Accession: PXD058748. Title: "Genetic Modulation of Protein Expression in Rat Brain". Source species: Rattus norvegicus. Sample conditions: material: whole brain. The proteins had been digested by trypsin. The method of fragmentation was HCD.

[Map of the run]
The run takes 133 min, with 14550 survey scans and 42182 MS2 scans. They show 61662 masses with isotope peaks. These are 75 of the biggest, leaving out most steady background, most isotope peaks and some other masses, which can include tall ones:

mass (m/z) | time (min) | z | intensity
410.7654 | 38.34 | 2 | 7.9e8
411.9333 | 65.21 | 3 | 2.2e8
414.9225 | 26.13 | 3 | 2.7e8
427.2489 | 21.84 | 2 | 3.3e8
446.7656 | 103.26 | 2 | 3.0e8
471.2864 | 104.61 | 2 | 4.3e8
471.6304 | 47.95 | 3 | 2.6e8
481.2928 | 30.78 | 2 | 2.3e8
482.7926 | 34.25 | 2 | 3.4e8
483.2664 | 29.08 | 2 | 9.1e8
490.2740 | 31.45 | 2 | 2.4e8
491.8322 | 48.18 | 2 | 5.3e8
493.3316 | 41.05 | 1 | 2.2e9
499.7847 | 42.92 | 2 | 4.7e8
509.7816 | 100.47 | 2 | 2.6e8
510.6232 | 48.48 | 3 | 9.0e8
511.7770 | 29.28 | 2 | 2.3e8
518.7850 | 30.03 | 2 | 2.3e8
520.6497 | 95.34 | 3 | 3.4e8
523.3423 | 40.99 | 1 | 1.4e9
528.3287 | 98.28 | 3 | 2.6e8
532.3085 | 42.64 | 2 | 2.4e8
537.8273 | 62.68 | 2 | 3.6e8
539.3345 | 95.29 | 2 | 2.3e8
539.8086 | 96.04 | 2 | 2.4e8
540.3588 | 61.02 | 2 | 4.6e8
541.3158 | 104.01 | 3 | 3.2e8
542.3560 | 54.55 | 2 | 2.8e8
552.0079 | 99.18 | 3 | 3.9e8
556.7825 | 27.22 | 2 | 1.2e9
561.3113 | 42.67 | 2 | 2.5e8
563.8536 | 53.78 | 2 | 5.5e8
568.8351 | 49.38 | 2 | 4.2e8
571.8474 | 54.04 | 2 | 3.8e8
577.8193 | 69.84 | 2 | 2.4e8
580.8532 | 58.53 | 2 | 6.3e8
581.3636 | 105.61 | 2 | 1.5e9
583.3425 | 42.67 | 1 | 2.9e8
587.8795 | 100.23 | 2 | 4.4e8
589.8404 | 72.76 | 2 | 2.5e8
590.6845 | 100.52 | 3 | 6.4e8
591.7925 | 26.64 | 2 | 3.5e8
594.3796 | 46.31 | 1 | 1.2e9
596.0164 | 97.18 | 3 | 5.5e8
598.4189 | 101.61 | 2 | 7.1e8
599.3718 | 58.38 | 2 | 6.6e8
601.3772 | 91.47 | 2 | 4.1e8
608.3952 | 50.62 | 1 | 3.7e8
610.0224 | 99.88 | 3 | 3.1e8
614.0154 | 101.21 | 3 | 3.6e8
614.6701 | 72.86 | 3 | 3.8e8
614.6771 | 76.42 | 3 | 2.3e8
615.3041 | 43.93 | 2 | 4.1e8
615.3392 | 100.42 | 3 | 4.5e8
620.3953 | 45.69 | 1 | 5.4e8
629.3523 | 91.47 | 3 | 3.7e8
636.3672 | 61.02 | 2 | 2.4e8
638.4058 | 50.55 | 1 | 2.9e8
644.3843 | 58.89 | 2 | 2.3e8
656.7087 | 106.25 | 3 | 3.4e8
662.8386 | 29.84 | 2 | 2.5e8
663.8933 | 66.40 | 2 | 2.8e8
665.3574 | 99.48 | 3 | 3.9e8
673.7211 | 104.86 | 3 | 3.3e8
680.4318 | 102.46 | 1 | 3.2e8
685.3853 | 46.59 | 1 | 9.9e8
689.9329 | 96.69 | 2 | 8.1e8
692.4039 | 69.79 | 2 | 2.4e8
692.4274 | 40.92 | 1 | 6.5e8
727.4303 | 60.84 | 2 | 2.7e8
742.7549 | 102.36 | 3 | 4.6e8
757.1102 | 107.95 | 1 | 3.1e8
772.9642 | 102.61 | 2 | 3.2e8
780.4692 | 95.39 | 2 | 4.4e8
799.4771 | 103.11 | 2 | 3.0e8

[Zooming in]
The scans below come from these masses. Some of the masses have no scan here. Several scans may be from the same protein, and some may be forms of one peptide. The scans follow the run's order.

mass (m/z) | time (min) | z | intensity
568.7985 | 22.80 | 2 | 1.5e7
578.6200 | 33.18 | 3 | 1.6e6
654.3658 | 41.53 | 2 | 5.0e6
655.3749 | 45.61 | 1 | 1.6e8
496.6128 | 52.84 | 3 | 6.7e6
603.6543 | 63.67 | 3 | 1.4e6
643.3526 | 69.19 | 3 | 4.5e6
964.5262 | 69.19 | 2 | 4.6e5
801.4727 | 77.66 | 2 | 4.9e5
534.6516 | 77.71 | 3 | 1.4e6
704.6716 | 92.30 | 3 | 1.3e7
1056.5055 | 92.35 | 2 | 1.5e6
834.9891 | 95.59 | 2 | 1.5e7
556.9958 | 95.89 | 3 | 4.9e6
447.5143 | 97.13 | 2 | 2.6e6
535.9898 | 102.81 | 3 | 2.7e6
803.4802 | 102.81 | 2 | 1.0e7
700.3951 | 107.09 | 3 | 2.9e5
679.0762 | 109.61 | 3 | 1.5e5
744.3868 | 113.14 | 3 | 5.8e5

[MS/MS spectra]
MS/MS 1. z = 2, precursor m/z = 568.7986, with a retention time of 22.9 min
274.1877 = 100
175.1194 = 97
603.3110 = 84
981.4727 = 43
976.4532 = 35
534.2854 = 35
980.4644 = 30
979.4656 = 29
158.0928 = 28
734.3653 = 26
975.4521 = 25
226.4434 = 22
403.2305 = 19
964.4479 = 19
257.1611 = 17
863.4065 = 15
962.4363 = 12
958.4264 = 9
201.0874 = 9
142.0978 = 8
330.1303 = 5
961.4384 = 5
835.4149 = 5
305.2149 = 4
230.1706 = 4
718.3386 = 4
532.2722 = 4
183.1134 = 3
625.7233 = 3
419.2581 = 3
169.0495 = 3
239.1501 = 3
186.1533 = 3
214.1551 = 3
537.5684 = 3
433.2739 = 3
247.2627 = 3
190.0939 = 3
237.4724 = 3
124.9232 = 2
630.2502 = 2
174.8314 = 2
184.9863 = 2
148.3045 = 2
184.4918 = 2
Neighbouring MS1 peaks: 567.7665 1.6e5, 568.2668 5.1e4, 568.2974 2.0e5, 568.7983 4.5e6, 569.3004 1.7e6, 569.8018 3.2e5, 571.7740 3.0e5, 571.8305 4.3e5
Matched peaks: 175.1194 = y1 | 274.1877 = y2 | 403.2305 = y3 | 532.2722 = y4 | 603.3110 = y5 | 718.3386 = y6 | 419.2581 = b1 | 534.2854 = b2 | 734.3653 = b4 | 863.4065 = b5 | 158.0928 = y1-NH3 | 257.1611 = y2-NH3 | 835.4149 = a5 | 201.0874 = AE internal | 330.1303 = AEE internal | 305.2149 = tag ion
Leading candidate: (+304.21)-NDAEEVR (confident, 99%)
From: Protein phosphatase 1 regulatory inhibitor subunit 16B (Ppp1r16b, D4AA72)

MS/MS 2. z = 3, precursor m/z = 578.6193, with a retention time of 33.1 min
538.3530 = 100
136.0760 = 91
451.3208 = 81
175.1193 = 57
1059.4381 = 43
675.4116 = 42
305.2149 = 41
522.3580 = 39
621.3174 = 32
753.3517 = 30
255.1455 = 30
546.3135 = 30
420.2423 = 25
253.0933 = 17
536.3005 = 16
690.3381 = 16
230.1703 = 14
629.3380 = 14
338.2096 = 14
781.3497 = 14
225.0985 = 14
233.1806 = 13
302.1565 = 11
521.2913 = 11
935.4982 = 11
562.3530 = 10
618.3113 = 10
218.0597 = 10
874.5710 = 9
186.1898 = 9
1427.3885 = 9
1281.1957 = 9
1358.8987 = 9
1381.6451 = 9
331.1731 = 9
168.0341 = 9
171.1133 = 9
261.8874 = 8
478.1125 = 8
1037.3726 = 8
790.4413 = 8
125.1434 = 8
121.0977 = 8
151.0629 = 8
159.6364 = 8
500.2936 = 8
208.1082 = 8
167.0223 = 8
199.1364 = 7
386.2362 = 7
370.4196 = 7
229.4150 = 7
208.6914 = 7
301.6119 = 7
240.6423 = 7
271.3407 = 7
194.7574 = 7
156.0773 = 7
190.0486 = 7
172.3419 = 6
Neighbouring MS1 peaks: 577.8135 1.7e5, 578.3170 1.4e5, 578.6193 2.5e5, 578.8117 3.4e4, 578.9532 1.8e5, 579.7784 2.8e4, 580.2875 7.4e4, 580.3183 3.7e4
Matched peaks: 451.3208 = y1 | 538.3530 = y2 | 675.4116 = y3 | 338.2096 = y3²⁺ | 790.4413 = y4 | 420.2423 = b1 | 621.3174 = b4 | 781.3497 = b5 | 1059.4381 = b7 | 935.4982 = y5-H2O | 536.3005 = a3 | 753.3517 = a5 | 218.0597 = GC(+57.02) internal | 225.0985 = HS internal | 253.0933 = DH internal | 136.0760 = Imm-Y | 305.2149 = tag ion
Leading candidate: (+304.21)-DGSGC(+57.02)YDHSK(+304.21) (confident, 99%)
From: Astrotactin-2 (Astn2, A0A096MK06)

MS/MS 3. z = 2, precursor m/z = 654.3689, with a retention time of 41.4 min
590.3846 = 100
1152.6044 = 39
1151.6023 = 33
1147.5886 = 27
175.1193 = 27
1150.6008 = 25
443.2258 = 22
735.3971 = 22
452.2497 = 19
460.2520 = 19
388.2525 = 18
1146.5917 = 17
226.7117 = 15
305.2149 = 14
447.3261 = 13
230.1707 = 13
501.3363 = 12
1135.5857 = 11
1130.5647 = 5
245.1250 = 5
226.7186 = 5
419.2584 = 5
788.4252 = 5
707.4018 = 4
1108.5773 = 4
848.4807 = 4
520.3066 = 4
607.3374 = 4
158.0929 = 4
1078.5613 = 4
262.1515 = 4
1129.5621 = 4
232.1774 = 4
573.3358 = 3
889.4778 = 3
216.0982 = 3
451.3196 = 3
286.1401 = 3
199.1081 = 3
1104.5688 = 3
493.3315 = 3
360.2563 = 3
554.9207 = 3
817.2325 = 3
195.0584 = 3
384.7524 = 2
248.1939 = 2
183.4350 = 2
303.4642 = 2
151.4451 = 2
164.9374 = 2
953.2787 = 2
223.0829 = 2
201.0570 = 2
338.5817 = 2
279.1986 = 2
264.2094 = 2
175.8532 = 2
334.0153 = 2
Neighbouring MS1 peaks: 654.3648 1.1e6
Matched peaks: 175.1193 = y1 | 262.1515 = y2 | 460.2520 = y4 | 573.3358 = y5 | 788.4252 = y7 | 889.4778 = y8 | 419.2584 = b1 | 520.3066 = b2 | 607.3374 = b3 | 735.3971 = b4 | 848.4807 = b5 | 158.0929 = y1-NH3 | 245.1250 = y2-NH3 | 443.2258 = y4-NH3 | 707.4018 = a4 | 286.1401 = PTS internal | 305.2149 = tag ion
Leading candidate: (+304.21)-NTSQLPTSR (confident, 99%)
From: Melanoma-associated antigen E1 (Magee1, A1A5P9)

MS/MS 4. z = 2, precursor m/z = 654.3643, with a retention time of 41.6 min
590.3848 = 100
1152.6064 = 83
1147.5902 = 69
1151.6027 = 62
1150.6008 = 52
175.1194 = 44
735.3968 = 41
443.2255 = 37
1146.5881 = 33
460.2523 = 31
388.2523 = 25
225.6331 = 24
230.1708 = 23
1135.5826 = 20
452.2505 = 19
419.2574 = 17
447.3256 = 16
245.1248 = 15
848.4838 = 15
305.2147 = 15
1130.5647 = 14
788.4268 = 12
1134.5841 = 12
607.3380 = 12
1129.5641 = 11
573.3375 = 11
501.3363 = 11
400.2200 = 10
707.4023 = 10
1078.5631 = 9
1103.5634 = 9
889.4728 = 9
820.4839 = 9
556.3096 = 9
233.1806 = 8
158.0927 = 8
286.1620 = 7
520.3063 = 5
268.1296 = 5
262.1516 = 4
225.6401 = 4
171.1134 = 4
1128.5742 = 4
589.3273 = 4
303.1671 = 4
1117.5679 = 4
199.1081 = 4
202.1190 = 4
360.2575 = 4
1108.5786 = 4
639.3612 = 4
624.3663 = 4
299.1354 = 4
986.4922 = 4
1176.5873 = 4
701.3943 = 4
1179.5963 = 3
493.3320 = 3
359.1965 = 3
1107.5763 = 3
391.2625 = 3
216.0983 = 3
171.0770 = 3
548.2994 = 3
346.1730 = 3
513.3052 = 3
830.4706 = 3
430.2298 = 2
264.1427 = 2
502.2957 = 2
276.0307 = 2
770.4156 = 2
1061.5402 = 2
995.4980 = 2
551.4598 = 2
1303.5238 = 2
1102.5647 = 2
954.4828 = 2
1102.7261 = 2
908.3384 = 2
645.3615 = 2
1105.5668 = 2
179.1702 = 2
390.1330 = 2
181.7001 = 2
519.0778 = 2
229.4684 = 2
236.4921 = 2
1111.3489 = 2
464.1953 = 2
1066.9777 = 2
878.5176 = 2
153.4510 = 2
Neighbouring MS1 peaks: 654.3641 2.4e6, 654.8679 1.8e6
Same precursor as scan 3 and at about the same time. Recurring here: scan 3's b4, b5, y1, y2, y4, y5, y7 and y8.
Matched peaks: 175.1194 = y1 | 262.1516 = y2 | 460.2523 = y4 | 573.3375 = y5 | 701.3943 = y6 | 788.4268 = y7 | 889.4728 = y8 | 419.2574 = b1 | 520.3063 = b2 | 607.3380 = b3 | 735.3968 = b4 | 848.4838 = b5 | 158.0927 = y1-NH3 | 245.1248 = y2-NH3 | 346.1730 = y3-NH3 | 443.2255 = y4-NH3 | 556.3096 = y5-NH3 | 770.4156 = y7-H2O | 502.2957 = b2-H2O | 589.3273 = b3-H2O | 830.4706 = b5-H2O | 391.2625 = a1 | 707.4023 = a4 | 820.4839 = a5 | 645.3615 = parent-H2O²⁺ | 430.2298 = TSQL internal | 305.2147 = tag ion
Leading candidate: (+304.21)-NTSQLPTSR (confident, 99%)
From: Melanoma-associated antigen E1 (Magee1, A1A5P9)

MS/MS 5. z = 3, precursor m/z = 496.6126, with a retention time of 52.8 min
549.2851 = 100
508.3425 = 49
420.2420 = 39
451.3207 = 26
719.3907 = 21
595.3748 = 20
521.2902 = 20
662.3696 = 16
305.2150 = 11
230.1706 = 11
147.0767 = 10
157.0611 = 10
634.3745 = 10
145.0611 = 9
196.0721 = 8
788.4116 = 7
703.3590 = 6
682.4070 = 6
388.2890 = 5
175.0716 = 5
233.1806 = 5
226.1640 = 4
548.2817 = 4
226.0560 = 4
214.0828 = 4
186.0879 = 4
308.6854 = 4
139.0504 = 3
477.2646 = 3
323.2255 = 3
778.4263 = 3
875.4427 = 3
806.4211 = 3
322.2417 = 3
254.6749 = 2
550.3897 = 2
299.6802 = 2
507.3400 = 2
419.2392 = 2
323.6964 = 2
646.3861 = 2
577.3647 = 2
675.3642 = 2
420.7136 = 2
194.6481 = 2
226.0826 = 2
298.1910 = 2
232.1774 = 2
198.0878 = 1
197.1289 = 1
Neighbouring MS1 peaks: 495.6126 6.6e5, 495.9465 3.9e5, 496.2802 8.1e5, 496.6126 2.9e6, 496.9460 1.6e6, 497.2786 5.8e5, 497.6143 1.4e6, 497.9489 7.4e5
Matched peaks: 451.3207 = y1 | 226.1640 = y1²⁺ | 508.3425 = y2 | 254.6749 = y2²⁺ | 595.3748 = y3 | 298.1910 = y3²⁺ | 682.4070 = y4 | 420.2420 = b1 | 549.2851 = b2 | 662.3696 = b3 | 719.3907 = b4 | 806.4211 = b5 | 577.3647 = y3-H2O | 788.4116 = b5-H2O | 875.4427 = b6-H2O | 521.2902 = a2 | 634.3745 = a3 | 778.4263 = a5 | 145.0611 = GS internal | 147.0767 = SS-CO internal | 157.0611 = SS-H2O internal | 175.0716 = SS internal | 305.2150 = tag ion
Leading candidate: (+304.21)-DEIGSSSGK(+304.21) (confident, 99%)
From: LysM and putative peptidoglycan-binding domain-containing protein 1 (Lysmd1, Q5HZA4)

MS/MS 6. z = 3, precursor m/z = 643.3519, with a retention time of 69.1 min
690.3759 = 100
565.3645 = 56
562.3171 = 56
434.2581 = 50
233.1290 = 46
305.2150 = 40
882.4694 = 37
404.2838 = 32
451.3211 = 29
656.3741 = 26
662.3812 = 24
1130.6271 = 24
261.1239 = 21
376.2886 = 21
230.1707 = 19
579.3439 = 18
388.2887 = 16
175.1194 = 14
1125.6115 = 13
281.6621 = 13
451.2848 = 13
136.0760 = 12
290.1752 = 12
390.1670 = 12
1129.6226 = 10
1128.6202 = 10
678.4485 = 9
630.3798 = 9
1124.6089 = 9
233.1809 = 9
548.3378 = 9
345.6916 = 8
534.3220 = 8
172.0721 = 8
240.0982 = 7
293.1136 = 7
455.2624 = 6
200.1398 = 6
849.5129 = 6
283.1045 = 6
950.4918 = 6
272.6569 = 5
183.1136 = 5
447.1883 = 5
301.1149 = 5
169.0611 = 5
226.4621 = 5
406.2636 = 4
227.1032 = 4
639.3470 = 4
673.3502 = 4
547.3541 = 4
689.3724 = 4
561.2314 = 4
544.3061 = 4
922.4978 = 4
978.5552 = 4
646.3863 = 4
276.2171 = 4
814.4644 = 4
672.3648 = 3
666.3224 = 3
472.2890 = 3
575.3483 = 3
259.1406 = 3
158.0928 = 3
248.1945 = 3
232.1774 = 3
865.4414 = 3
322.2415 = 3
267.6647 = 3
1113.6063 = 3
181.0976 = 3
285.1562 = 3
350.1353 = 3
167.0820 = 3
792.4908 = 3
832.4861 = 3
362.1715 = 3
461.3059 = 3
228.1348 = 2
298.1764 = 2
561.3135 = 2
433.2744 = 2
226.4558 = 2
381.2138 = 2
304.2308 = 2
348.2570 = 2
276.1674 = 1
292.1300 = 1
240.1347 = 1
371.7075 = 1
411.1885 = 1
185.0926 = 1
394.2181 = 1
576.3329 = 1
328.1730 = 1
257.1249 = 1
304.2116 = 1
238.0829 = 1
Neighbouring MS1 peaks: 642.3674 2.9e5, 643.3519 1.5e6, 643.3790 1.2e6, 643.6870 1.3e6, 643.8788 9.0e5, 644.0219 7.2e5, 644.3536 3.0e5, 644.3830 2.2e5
Matched peaks: 451.3211 = y1 | 565.3645 = y2 | 678.4485 = y3 | 792.4908 = y4 | 849.5129 = y5 | 978.5552 = y6 | 434.2581 = b1 | 562.3171 = b2 | 690.3759 = b3 | 950.4918 = b5 | 547.3541 = y2-H2O | 548.3378 = y2-NH3 | 832.4861 = y5-NH3 | 544.3061 = b2-H2O | 672.3648 = b3-H2O | 673.3502 = b3-NH3 | 406.2636 = a1 | 534.3220 = a2 | 662.3812 = a3 | 922.4978 = a5 | 283.1045 = EGN-H2O internal | 285.1562 = GNI internal | 301.1149 = EGN internal | 350.1353 = YEG internal | 390.1670 = PYE internal | 447.1883 = PYEG internal | 561.2314 = PYEGN internal | 136.0760 = Imm-Y | 305.2150 = tag ion
Leading candidate: (+304.21)-EQQPYEGNINK(+304.21) (confident, 99%)
From: Leucine-rich repeat-containing protein 7 (Lrrc7, P70587)

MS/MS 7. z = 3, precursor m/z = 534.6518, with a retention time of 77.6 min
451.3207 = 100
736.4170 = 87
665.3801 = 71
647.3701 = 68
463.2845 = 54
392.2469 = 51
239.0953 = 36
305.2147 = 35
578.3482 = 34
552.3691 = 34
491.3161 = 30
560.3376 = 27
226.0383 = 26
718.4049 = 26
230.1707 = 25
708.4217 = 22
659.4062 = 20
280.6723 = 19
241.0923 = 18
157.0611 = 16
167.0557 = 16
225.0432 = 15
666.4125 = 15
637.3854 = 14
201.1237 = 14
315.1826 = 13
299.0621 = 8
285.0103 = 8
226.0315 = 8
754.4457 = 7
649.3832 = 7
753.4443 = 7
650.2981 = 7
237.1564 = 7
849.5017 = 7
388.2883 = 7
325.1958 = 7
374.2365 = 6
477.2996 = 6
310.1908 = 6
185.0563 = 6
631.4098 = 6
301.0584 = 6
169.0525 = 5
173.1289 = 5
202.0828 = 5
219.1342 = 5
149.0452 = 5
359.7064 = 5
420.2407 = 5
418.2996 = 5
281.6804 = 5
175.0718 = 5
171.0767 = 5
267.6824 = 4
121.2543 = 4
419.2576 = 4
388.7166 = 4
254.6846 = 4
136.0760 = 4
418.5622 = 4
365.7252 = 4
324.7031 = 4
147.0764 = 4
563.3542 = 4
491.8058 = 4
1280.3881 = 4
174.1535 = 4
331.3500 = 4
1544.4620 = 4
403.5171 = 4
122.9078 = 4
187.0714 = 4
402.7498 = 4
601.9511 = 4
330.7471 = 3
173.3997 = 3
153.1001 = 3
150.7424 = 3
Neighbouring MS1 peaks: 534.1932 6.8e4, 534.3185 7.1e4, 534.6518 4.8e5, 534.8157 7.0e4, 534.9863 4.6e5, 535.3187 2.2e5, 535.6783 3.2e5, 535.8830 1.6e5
Matched peaks: 451.3207 = y1 | 552.3691 = y2 | 666.4125 = y3 | 753.4443 = y4 | 392.2469 = b1 | 491.3161 = b2 | 578.3482 = b3 | 665.3801 = b4 | 736.4170 = b5 | 849.5017 = b6 | 267.6824 = y2-H2O²⁺ | 649.3832 = y3-NH3 | 324.7031 = y3-H2O²⁺ | 325.1958 = y3-NH3²⁺ | 560.3376 = b3-H2O | 647.3701 = b4-H2O | 718.4049 = b5-H2O | 637.3854 = a4 | 708.4217 = a5 | 147.0764 = SS-CO internal | 157.0611 = SS-H2O internal | 173.1289 = LS-CO internal | 175.0718 = SS internal | 201.1237 = LS internal | 202.0828 = SN internal | 305.2147 = tag ion
Leading candidate: (+304.21)-SVSSALSNTK(+304.21) (confident, 99%)
From: Histidine-rich glycoprotein (Hrgl1, A6JS41)

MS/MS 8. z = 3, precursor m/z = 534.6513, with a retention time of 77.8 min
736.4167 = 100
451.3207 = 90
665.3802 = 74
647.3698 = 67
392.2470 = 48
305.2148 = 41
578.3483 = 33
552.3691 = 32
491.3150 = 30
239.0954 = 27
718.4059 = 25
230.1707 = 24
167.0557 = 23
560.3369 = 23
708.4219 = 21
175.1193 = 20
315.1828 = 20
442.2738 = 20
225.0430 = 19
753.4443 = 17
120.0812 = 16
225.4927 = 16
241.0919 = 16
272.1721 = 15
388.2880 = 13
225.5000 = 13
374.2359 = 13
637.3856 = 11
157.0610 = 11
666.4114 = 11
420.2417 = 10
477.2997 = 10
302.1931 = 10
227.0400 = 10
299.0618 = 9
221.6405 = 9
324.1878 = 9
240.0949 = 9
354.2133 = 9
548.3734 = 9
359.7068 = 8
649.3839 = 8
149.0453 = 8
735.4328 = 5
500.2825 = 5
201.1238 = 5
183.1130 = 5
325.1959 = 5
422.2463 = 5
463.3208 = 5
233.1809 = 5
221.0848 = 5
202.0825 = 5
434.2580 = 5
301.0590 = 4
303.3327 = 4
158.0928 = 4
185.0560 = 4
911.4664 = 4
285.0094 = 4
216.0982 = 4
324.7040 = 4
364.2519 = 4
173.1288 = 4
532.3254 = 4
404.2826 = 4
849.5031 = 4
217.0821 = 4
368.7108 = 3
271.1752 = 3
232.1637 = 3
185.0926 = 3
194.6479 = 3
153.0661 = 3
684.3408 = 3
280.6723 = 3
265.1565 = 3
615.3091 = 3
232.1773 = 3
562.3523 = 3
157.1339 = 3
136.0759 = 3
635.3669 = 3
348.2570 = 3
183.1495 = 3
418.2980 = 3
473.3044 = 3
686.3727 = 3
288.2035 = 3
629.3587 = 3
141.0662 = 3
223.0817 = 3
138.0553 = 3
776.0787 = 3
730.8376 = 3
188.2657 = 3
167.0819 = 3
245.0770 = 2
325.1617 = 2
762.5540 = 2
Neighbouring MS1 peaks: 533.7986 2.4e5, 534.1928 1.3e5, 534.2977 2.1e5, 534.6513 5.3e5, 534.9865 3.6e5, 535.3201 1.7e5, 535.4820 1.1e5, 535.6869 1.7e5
Same precursor as scan 7 and at about the same time. Recurring here: that scan's b3, b4, b5, b6, y1, y2, y3 and y4.
Matched peaks: 451.3207 = y1 | 552.3691 = y2 | 666.4114 = y3 | 753.4443 = y4 | 392.2470 = b1 | 491.3150 = b2 | 578.3483 = b3 | 665.3802 = b4 | 736.4167 = b5 | 849.5031 = b6 | 649.3839 = y3-NH3 | 324.7040 = y3-H2O²⁺ | 325.1959 = y3-NH3²⁺ | 735.4328 = y4-H2O | 368.7108 = y4-NH3²⁺ | 473.3044 = b2-H2O | 560.3369 = b3-H2O | 647.3698 = b4-H2O | 718.4059 = b5-H2O | 364.2519 = a1 | 463.3208 = a2 | 637.3856 = a4 | 708.4219 = a5 | 173.1288 = LS-CO internal | 183.1130 = LS-H2O internal | 201.1238 = LS internal | 202.0825 = SN internal | 216.0982 = NT internal | 305.2148 = tag ion
Leading candidate: (+304.21)-SVSSALSNTK(+304.21) (confident, 99%)
From: Histidine-rich glycoprotein (Hrgl1, A6JS41)

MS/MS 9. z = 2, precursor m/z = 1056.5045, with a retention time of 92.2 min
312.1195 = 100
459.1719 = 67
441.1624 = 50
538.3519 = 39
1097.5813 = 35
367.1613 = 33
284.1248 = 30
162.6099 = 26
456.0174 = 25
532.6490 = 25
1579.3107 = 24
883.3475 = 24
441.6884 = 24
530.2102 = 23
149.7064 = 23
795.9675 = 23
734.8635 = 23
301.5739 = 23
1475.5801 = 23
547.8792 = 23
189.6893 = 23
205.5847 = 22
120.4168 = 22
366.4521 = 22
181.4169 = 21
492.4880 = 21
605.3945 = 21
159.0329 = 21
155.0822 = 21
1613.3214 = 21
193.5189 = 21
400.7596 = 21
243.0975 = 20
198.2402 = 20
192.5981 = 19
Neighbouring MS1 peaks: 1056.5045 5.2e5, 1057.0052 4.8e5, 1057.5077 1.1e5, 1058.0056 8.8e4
Matched peaks: 538.3519 = y2 | 1097.5813 = y7 | 243.0975 = b2 | 459.1719 = b4 | 530.2102 = b5 | 312.1195 = b3-H2O | 441.1624 = b4-H2O | 284.1248 = PGE internal
Leading candidate: (+42.01)-AESEAETPGTPGEFESK(+304.21) (fairly confident, 90%)
From: Sulfotransferase 4A1 (Sult4a1, P63047)

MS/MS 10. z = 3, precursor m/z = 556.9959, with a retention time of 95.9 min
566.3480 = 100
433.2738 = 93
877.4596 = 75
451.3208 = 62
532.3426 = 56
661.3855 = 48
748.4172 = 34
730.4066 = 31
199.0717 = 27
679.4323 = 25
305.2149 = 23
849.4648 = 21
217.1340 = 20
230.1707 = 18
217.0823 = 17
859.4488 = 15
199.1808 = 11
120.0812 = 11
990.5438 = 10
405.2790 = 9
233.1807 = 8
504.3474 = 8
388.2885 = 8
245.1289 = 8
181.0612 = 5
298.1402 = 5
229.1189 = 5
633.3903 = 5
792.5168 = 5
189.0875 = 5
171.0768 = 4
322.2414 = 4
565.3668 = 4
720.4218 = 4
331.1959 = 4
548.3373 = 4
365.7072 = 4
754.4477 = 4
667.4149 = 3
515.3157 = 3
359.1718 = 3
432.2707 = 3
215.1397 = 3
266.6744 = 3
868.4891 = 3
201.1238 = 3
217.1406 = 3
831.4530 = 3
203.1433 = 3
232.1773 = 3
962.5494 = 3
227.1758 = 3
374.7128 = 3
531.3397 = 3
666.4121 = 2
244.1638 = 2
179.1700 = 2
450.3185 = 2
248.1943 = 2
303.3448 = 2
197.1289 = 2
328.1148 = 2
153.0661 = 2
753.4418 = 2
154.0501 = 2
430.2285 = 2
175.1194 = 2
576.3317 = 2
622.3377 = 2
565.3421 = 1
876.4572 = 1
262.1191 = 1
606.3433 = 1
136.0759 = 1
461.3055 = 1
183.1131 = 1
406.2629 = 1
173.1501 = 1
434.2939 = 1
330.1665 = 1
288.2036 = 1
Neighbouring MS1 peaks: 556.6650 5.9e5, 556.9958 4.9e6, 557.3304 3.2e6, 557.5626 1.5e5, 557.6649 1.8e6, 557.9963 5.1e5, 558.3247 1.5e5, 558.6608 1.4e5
Matched peaks: 451.3208 = y1 | 566.3480 = y2 | 679.4323 = y3 | 792.5168 = y4 | 433.2738 = b1 | 532.3426 = b2 | 661.3855 = b3 | 748.4172 = b4 | 877.4596 = b5 | 990.5438 = b6 | 434.2939 = y1-NH3 | 548.3373 = y2-H2O | 515.3157 = b2-NH3 | 730.4066 = b4-H2O | 859.4488 = b5-H2O | 405.2790 = a1 | 504.3474 = a2 | 633.3903 = a3 | 720.4218 = a4 | 849.4648 = a5 | 962.5494 = a6 | 189.0875 = ES-CO internal | 199.0717 = ES-H2O internal | 199.1808 = LI-CO internal | 201.1238 = VE-CO internal | 217.0823 = ES internal | 227.1758 = LI internal | 229.1189 = VE internal | 330.1665 = SEL internal | 305.2149 = tag ion
Leading candidate: (+304.21)-QVESELIDK(+304.21) (confident, 99%)
From: Dedicator of cyto-kinesis 3 (Dock3, F1M4N6)

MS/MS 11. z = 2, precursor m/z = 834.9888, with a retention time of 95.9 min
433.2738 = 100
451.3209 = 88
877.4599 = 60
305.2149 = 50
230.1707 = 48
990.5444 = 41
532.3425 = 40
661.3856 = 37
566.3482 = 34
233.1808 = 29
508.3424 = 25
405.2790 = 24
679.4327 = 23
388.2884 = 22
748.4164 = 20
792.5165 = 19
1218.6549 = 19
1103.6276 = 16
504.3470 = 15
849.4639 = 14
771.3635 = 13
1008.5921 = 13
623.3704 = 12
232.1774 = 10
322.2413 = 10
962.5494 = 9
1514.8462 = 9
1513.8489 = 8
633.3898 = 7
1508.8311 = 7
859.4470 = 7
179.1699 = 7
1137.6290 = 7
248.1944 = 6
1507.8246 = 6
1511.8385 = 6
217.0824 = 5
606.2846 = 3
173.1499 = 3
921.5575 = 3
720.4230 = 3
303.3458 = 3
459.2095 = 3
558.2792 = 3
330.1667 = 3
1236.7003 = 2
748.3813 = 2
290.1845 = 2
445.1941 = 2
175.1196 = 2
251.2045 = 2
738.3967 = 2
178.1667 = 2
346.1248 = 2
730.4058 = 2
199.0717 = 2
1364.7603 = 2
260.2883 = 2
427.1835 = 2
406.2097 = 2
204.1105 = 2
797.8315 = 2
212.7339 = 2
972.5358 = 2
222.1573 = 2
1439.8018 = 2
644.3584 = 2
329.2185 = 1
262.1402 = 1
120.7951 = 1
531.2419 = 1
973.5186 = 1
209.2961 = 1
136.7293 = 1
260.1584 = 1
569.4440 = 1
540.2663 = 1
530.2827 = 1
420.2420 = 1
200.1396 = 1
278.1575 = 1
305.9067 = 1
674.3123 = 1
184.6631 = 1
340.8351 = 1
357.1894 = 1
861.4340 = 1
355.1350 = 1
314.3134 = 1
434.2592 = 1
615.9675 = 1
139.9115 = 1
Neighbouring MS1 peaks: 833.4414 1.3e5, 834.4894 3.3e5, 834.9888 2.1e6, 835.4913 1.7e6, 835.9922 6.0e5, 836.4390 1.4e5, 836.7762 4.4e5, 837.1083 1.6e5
The same neutral mass as scan 10, in a different charge state and at about the same time. Shared peaks include scan 10's b3, b4, b5, b6, y1, y2, y3 and y4.
Matched peaks: 451.3209 = y1 | 566.3482 = y2 | 679.4327 = y3 | 792.5165 = y4 | 921.5575 = y5 | 1008.5921 = y6 | 1137.6290 = y7 | 1236.7003 = y8 | 433.2738 = b1 | 532.3425 = b2 | 661.3856 = b3 | 748.4164 = b4 | 877.4599 = b5 | 990.5444 = b6 | 1103.6276 = b7 | 1218.6549 = b8 | 644.3584 = b3-NH3 | 730.4058 = b4-H2O | 859.4470 = b5-H2O | 972.5358 = b6-H2O | 973.5186 = b6-NH3 | 405.2790 = a1 | 504.3470 = a2 | 633.3898 = a3 | 720.4230 = a4 | 849.4639 = a5 | 962.5494 = a6 | 199.0717 = ES-H2O internal | 217.0824 = ES internal | 330.1667 = SEL internal | 346.1248 = ESE internal | 445.1941 = VESE internal | 459.2095 = ESEL internal | 305.2149 = tag ion
Leading candidate: (+304.21)-QVESELIDK(+304.21) (confident, 99%)
From: Dedicator of cyto-kinesis 3 (Dock3, F1M4N6)

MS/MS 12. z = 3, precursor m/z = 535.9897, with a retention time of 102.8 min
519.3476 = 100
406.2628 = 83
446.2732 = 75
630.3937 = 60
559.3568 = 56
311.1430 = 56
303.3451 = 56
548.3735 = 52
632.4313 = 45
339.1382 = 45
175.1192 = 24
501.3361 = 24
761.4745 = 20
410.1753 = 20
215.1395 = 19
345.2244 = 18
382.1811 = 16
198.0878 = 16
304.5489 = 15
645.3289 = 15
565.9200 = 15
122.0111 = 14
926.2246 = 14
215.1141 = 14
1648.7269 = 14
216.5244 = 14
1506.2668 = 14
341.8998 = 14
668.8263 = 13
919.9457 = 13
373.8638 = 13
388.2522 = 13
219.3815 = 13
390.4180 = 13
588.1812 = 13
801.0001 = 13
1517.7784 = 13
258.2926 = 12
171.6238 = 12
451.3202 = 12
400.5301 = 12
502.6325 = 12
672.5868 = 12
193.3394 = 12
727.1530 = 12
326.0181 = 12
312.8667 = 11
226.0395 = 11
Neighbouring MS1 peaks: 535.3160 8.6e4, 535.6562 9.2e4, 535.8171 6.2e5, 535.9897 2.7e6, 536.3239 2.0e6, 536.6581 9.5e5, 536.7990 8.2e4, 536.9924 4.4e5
Matched peaks: 175.1192 = y1 | 345.2244 = y3 | 446.2732 = y4 | 559.3568 = y5 | 630.3937 = y6 | 406.2628 = b1 | 519.3476 = b2 | 632.4313 = b3 | 761.4745 = b4 | 215.1141 = y2-NH3 | 501.3361 = b2-H2O | 215.1395 = IT internal
Leading candidate: (+304.21)-TLLENTAITIGR (confident, 99%)
From: Transportin 2 (Tnpo2, D3ZER6)

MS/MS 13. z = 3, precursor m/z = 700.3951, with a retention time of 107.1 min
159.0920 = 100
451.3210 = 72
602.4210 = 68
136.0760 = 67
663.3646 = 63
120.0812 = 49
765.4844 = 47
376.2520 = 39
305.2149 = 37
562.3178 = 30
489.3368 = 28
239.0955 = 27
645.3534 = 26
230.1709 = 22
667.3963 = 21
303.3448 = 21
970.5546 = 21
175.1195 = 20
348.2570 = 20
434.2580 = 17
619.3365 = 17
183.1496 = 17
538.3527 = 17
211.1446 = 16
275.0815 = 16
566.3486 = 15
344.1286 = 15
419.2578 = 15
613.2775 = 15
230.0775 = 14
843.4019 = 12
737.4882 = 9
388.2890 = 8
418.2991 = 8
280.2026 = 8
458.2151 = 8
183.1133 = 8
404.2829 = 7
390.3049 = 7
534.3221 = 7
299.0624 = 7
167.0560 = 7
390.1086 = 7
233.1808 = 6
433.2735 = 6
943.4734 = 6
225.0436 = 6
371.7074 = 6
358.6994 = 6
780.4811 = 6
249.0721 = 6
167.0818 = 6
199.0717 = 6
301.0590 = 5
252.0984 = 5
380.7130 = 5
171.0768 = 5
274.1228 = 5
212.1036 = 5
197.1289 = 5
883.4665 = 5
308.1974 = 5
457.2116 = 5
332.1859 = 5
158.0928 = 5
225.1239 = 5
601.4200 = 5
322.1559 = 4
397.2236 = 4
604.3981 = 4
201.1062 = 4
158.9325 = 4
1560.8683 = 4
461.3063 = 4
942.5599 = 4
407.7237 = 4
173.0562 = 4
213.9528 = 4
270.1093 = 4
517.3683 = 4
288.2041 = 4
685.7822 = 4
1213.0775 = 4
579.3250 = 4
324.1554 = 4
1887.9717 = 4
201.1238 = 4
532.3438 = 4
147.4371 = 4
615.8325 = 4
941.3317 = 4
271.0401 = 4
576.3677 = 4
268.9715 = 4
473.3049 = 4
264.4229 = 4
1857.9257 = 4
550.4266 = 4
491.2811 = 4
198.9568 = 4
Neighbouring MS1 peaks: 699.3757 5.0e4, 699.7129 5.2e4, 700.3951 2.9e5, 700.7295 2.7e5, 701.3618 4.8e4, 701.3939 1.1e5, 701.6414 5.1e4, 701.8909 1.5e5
Matched peaks: 451.3210 = y1 | 566.3486 = y2 | 667.3963 = y3 | 780.4811 = y4 | 434.2580 = b1 | 491.2811 = b2 | 562.3178 = b3 | 663.3646 = b4 | 970.5546 = b7 | 645.3534 = b4-H2O | 534.3221 = a3 | 942.5599 = a7 | 308.1974 = PPI internal | 397.2236 = PIW internal | 136.0760 = Imm-Y | 159.0920 = Imm-W | 305.2149 = tag ion
Leading candidate: (+304.21)-EGATPPIWYLTDK(+304.21) (confident, 99%)
From: Double-stranded RNA-specific adenosine deaminase (Adar, P55266)

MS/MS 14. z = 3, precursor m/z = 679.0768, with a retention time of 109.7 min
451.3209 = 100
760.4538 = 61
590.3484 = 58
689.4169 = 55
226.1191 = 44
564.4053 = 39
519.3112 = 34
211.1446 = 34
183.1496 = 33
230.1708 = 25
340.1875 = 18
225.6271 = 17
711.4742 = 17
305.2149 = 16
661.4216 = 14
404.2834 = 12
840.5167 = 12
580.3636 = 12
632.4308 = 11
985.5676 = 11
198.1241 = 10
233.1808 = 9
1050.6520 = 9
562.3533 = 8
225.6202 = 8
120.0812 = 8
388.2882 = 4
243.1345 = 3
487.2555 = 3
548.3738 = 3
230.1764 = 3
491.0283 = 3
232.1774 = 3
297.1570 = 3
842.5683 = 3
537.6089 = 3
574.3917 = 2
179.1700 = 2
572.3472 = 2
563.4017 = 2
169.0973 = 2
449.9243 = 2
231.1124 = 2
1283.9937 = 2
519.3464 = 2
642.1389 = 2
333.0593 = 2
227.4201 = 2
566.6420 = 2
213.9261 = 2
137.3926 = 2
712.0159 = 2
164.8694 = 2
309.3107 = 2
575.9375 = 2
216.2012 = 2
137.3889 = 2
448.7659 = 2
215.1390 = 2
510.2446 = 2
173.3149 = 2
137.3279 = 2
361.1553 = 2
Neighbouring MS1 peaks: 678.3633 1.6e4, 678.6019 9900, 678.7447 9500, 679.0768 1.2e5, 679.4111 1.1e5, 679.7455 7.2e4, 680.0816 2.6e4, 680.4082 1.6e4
Matched peaks: 451.3209 = y1 | 564.4053 = y2 | 711.4742 = y3 | 840.5167 = y4 | 1050.6520 = y6 | 404.2834 = b1 | 519.3112 = b2 | 590.3484 = b3 | 689.4169 = b4 | 760.4538 = b5 | 985.5676 = b7 | 562.3533 = a3 | 661.4216 = a4 | 169.0973 = AP internal | 183.1496 = PL-CO internal | 198.1241 = PQ-CO internal | 211.1446 = PL internal | 215.1390 = LE-CO internal | 226.1191 = PQ internal | 243.1345 = LE internal | 297.1570 = APQ internal | 340.1875 = PLE internal | 487.2555 = PLEF internal | 120.0812 = Imm-F | 305.2149 = tag ion
Leading candidate: (+304.21)-VDAVAPQPLEFLK(+304.21) (confident, 99%)
From: FLYWCH-type zinc finger-containing protein 1 (Flywch1, F7FDF2)

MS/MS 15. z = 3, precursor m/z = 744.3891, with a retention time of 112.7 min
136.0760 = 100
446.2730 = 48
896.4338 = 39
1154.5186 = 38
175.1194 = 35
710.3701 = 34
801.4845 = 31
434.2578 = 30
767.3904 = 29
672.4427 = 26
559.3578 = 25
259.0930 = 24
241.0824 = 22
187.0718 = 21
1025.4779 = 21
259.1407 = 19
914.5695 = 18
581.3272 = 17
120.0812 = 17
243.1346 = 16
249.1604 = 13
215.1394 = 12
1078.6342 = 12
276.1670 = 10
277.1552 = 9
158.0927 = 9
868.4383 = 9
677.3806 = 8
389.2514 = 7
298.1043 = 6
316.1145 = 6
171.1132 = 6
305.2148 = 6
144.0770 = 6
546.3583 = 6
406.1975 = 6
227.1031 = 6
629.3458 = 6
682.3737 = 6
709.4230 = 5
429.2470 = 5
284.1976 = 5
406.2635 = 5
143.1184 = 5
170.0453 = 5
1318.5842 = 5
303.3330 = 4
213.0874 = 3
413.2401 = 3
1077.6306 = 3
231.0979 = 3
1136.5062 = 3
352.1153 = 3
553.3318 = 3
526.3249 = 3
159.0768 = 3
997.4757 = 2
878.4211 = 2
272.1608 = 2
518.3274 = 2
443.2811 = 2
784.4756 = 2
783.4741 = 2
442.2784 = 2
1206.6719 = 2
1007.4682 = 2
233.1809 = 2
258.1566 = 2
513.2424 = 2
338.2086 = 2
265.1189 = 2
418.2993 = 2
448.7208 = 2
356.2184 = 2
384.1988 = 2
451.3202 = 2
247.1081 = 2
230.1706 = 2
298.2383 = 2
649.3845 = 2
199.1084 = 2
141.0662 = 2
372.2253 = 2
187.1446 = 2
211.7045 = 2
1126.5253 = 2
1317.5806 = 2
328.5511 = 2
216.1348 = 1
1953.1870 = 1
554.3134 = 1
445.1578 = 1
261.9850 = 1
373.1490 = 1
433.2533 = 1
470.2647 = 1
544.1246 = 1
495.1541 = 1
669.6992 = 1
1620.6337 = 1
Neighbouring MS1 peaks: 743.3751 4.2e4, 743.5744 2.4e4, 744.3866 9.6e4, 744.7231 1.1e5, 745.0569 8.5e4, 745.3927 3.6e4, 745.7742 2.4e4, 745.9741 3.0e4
Matched peaks: 175.1194 = y1 | 276.1670 = y2 | 389.2514 = y3 | 446.2730 = y4 | 559.3578 = y5 | 672.4427 = y6 | 801.4845 = y7 | 914.5695 = y8 | 1077.6306 = y9 | 1206.6719 = y10 | 434.2578 = b1 | 581.3272 = b2 | 710.3701 = b3 | 767.3904 = b4 | 896.4338 = b5 | 1025.4779 = b6 | 1154.5186 = b7 | 1317.5806 = b8 | 158.0927 = y1-NH3 | 258.1566 = y2-H2O | 259.1407 = y2-NH3 | 372.2253 = y3-NH3 | 429.2470 = y4-NH3 | 783.4741 = y7-H2O | 878.4211 = b5-H2O | 1007.4682 = b6-H2O | 1136.5062 = b7-H2O | 406.2635 = a1 | 553.3318 = a2 | 682.3737 = a3 | 868.4383 = a5 | 997.4757 = a6 | 1126.5253 = a7 | 143.1184 = LG-CO internal | 159.0768 = EG-CO internal | 171.1132 = LG internal | 187.0718 = EG internal | 187.1446 = IT-CO internal | 215.1394 = IT internal | 231.0979 = EE-CO internal | 241.0824 = EE-H2O internal | 243.1346 = LE internal | 249.1604 = YL-CO internal | 259.0930 = EE internal | 272.1608 = GIT internal | 277.1552 = YL internal | 284.1976 = ILG internal | 298.1043 = EGE-H2O internal | 316.1145 = EGE internal | 338.2086 = LEI-H2O internal | 356.2184 = LEI internal | 406.1975 = EYL internal | 413.2401 = EILG internal | 445.1578 = EGEE internal | 120.0812 = Imm-F | 136.0760 = Imm-Y | 305.2148 = tag ion | 784.4756 = y7-H2O iso1
Leading candidate: (+304.21)-EFEGEEEYLEILGITR (confident, 99%)
From: Limbic system-associated membrane protein (Lsamp, Q62813)

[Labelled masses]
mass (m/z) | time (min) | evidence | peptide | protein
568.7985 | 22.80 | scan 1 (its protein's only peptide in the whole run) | (+304.21)-NDAEEVR | Ppp1r16b (rests on one peptide)
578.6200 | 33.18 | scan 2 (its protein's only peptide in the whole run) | (+304.21)-DGSGC(+57.02)YDHSK(+304.21) | Astn2 (rests on one peptide)
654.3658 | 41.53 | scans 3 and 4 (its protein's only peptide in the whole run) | (+304.21)-NTSQLPTSR | Magee1 (rests on one peptide)
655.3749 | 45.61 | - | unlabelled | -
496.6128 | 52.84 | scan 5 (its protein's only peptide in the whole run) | (+304.21)-DEIGSSSGK(+304.21) | Lysmd1 (rests on one peptide)
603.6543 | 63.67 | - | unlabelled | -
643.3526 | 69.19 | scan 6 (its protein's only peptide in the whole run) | (+304.21)-EQQPYEGNINK(+304.21) | Lrrc7 (rests on one peptide)
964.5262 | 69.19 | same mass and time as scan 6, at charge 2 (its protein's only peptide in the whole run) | (+304.21)-EQQPYEGNINK(+304.21) | Lrrc7 (rests on one peptide)
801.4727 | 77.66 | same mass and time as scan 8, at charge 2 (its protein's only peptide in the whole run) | (+304.21)-SVSSALSNTK(+304.21) | Hrgl1 (rests on one peptide)
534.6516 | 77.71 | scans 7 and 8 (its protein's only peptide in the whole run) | (+304.21)-SVSSALSNTK(+304.21) | Hrgl1 (rests on one peptide)
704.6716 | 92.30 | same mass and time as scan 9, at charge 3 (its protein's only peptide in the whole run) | (+42.01)-AESEAETPGTPGEFESK(+304.21) | Sult4a1 (rests on one peptide)
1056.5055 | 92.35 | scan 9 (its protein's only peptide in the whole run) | (+42.01)-AESEAETPGTPGEFESK(+304.21) | Sult4a1 (rests on one peptide)
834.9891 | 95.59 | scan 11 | (+304.21)-QVESELIDK(+304.21) | Dock3
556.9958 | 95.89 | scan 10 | (+304.21)-QVESELIDK(+304.21) | Dock3
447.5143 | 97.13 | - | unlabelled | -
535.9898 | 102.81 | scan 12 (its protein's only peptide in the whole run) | (+304.21)-TLLENTAITIGR | Tnpo2 (rests on one peptide)
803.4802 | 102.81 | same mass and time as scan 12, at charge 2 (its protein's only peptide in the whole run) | (+304.21)-TLLENTAITIGR | Tnpo2 (rests on one peptide)
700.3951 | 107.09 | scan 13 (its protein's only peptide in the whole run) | (+304.21)-EGATPPIWYLTDK(+304.21) | Adar (rests on one peptide)
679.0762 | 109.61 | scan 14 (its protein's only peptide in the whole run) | (+304.21)-VDAVAPQPLEFLK(+304.21) | Flywch1 (rests on one peptide)
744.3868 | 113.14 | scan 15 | (+304.21)-EFEGEEEYLEILGITR | Lsamp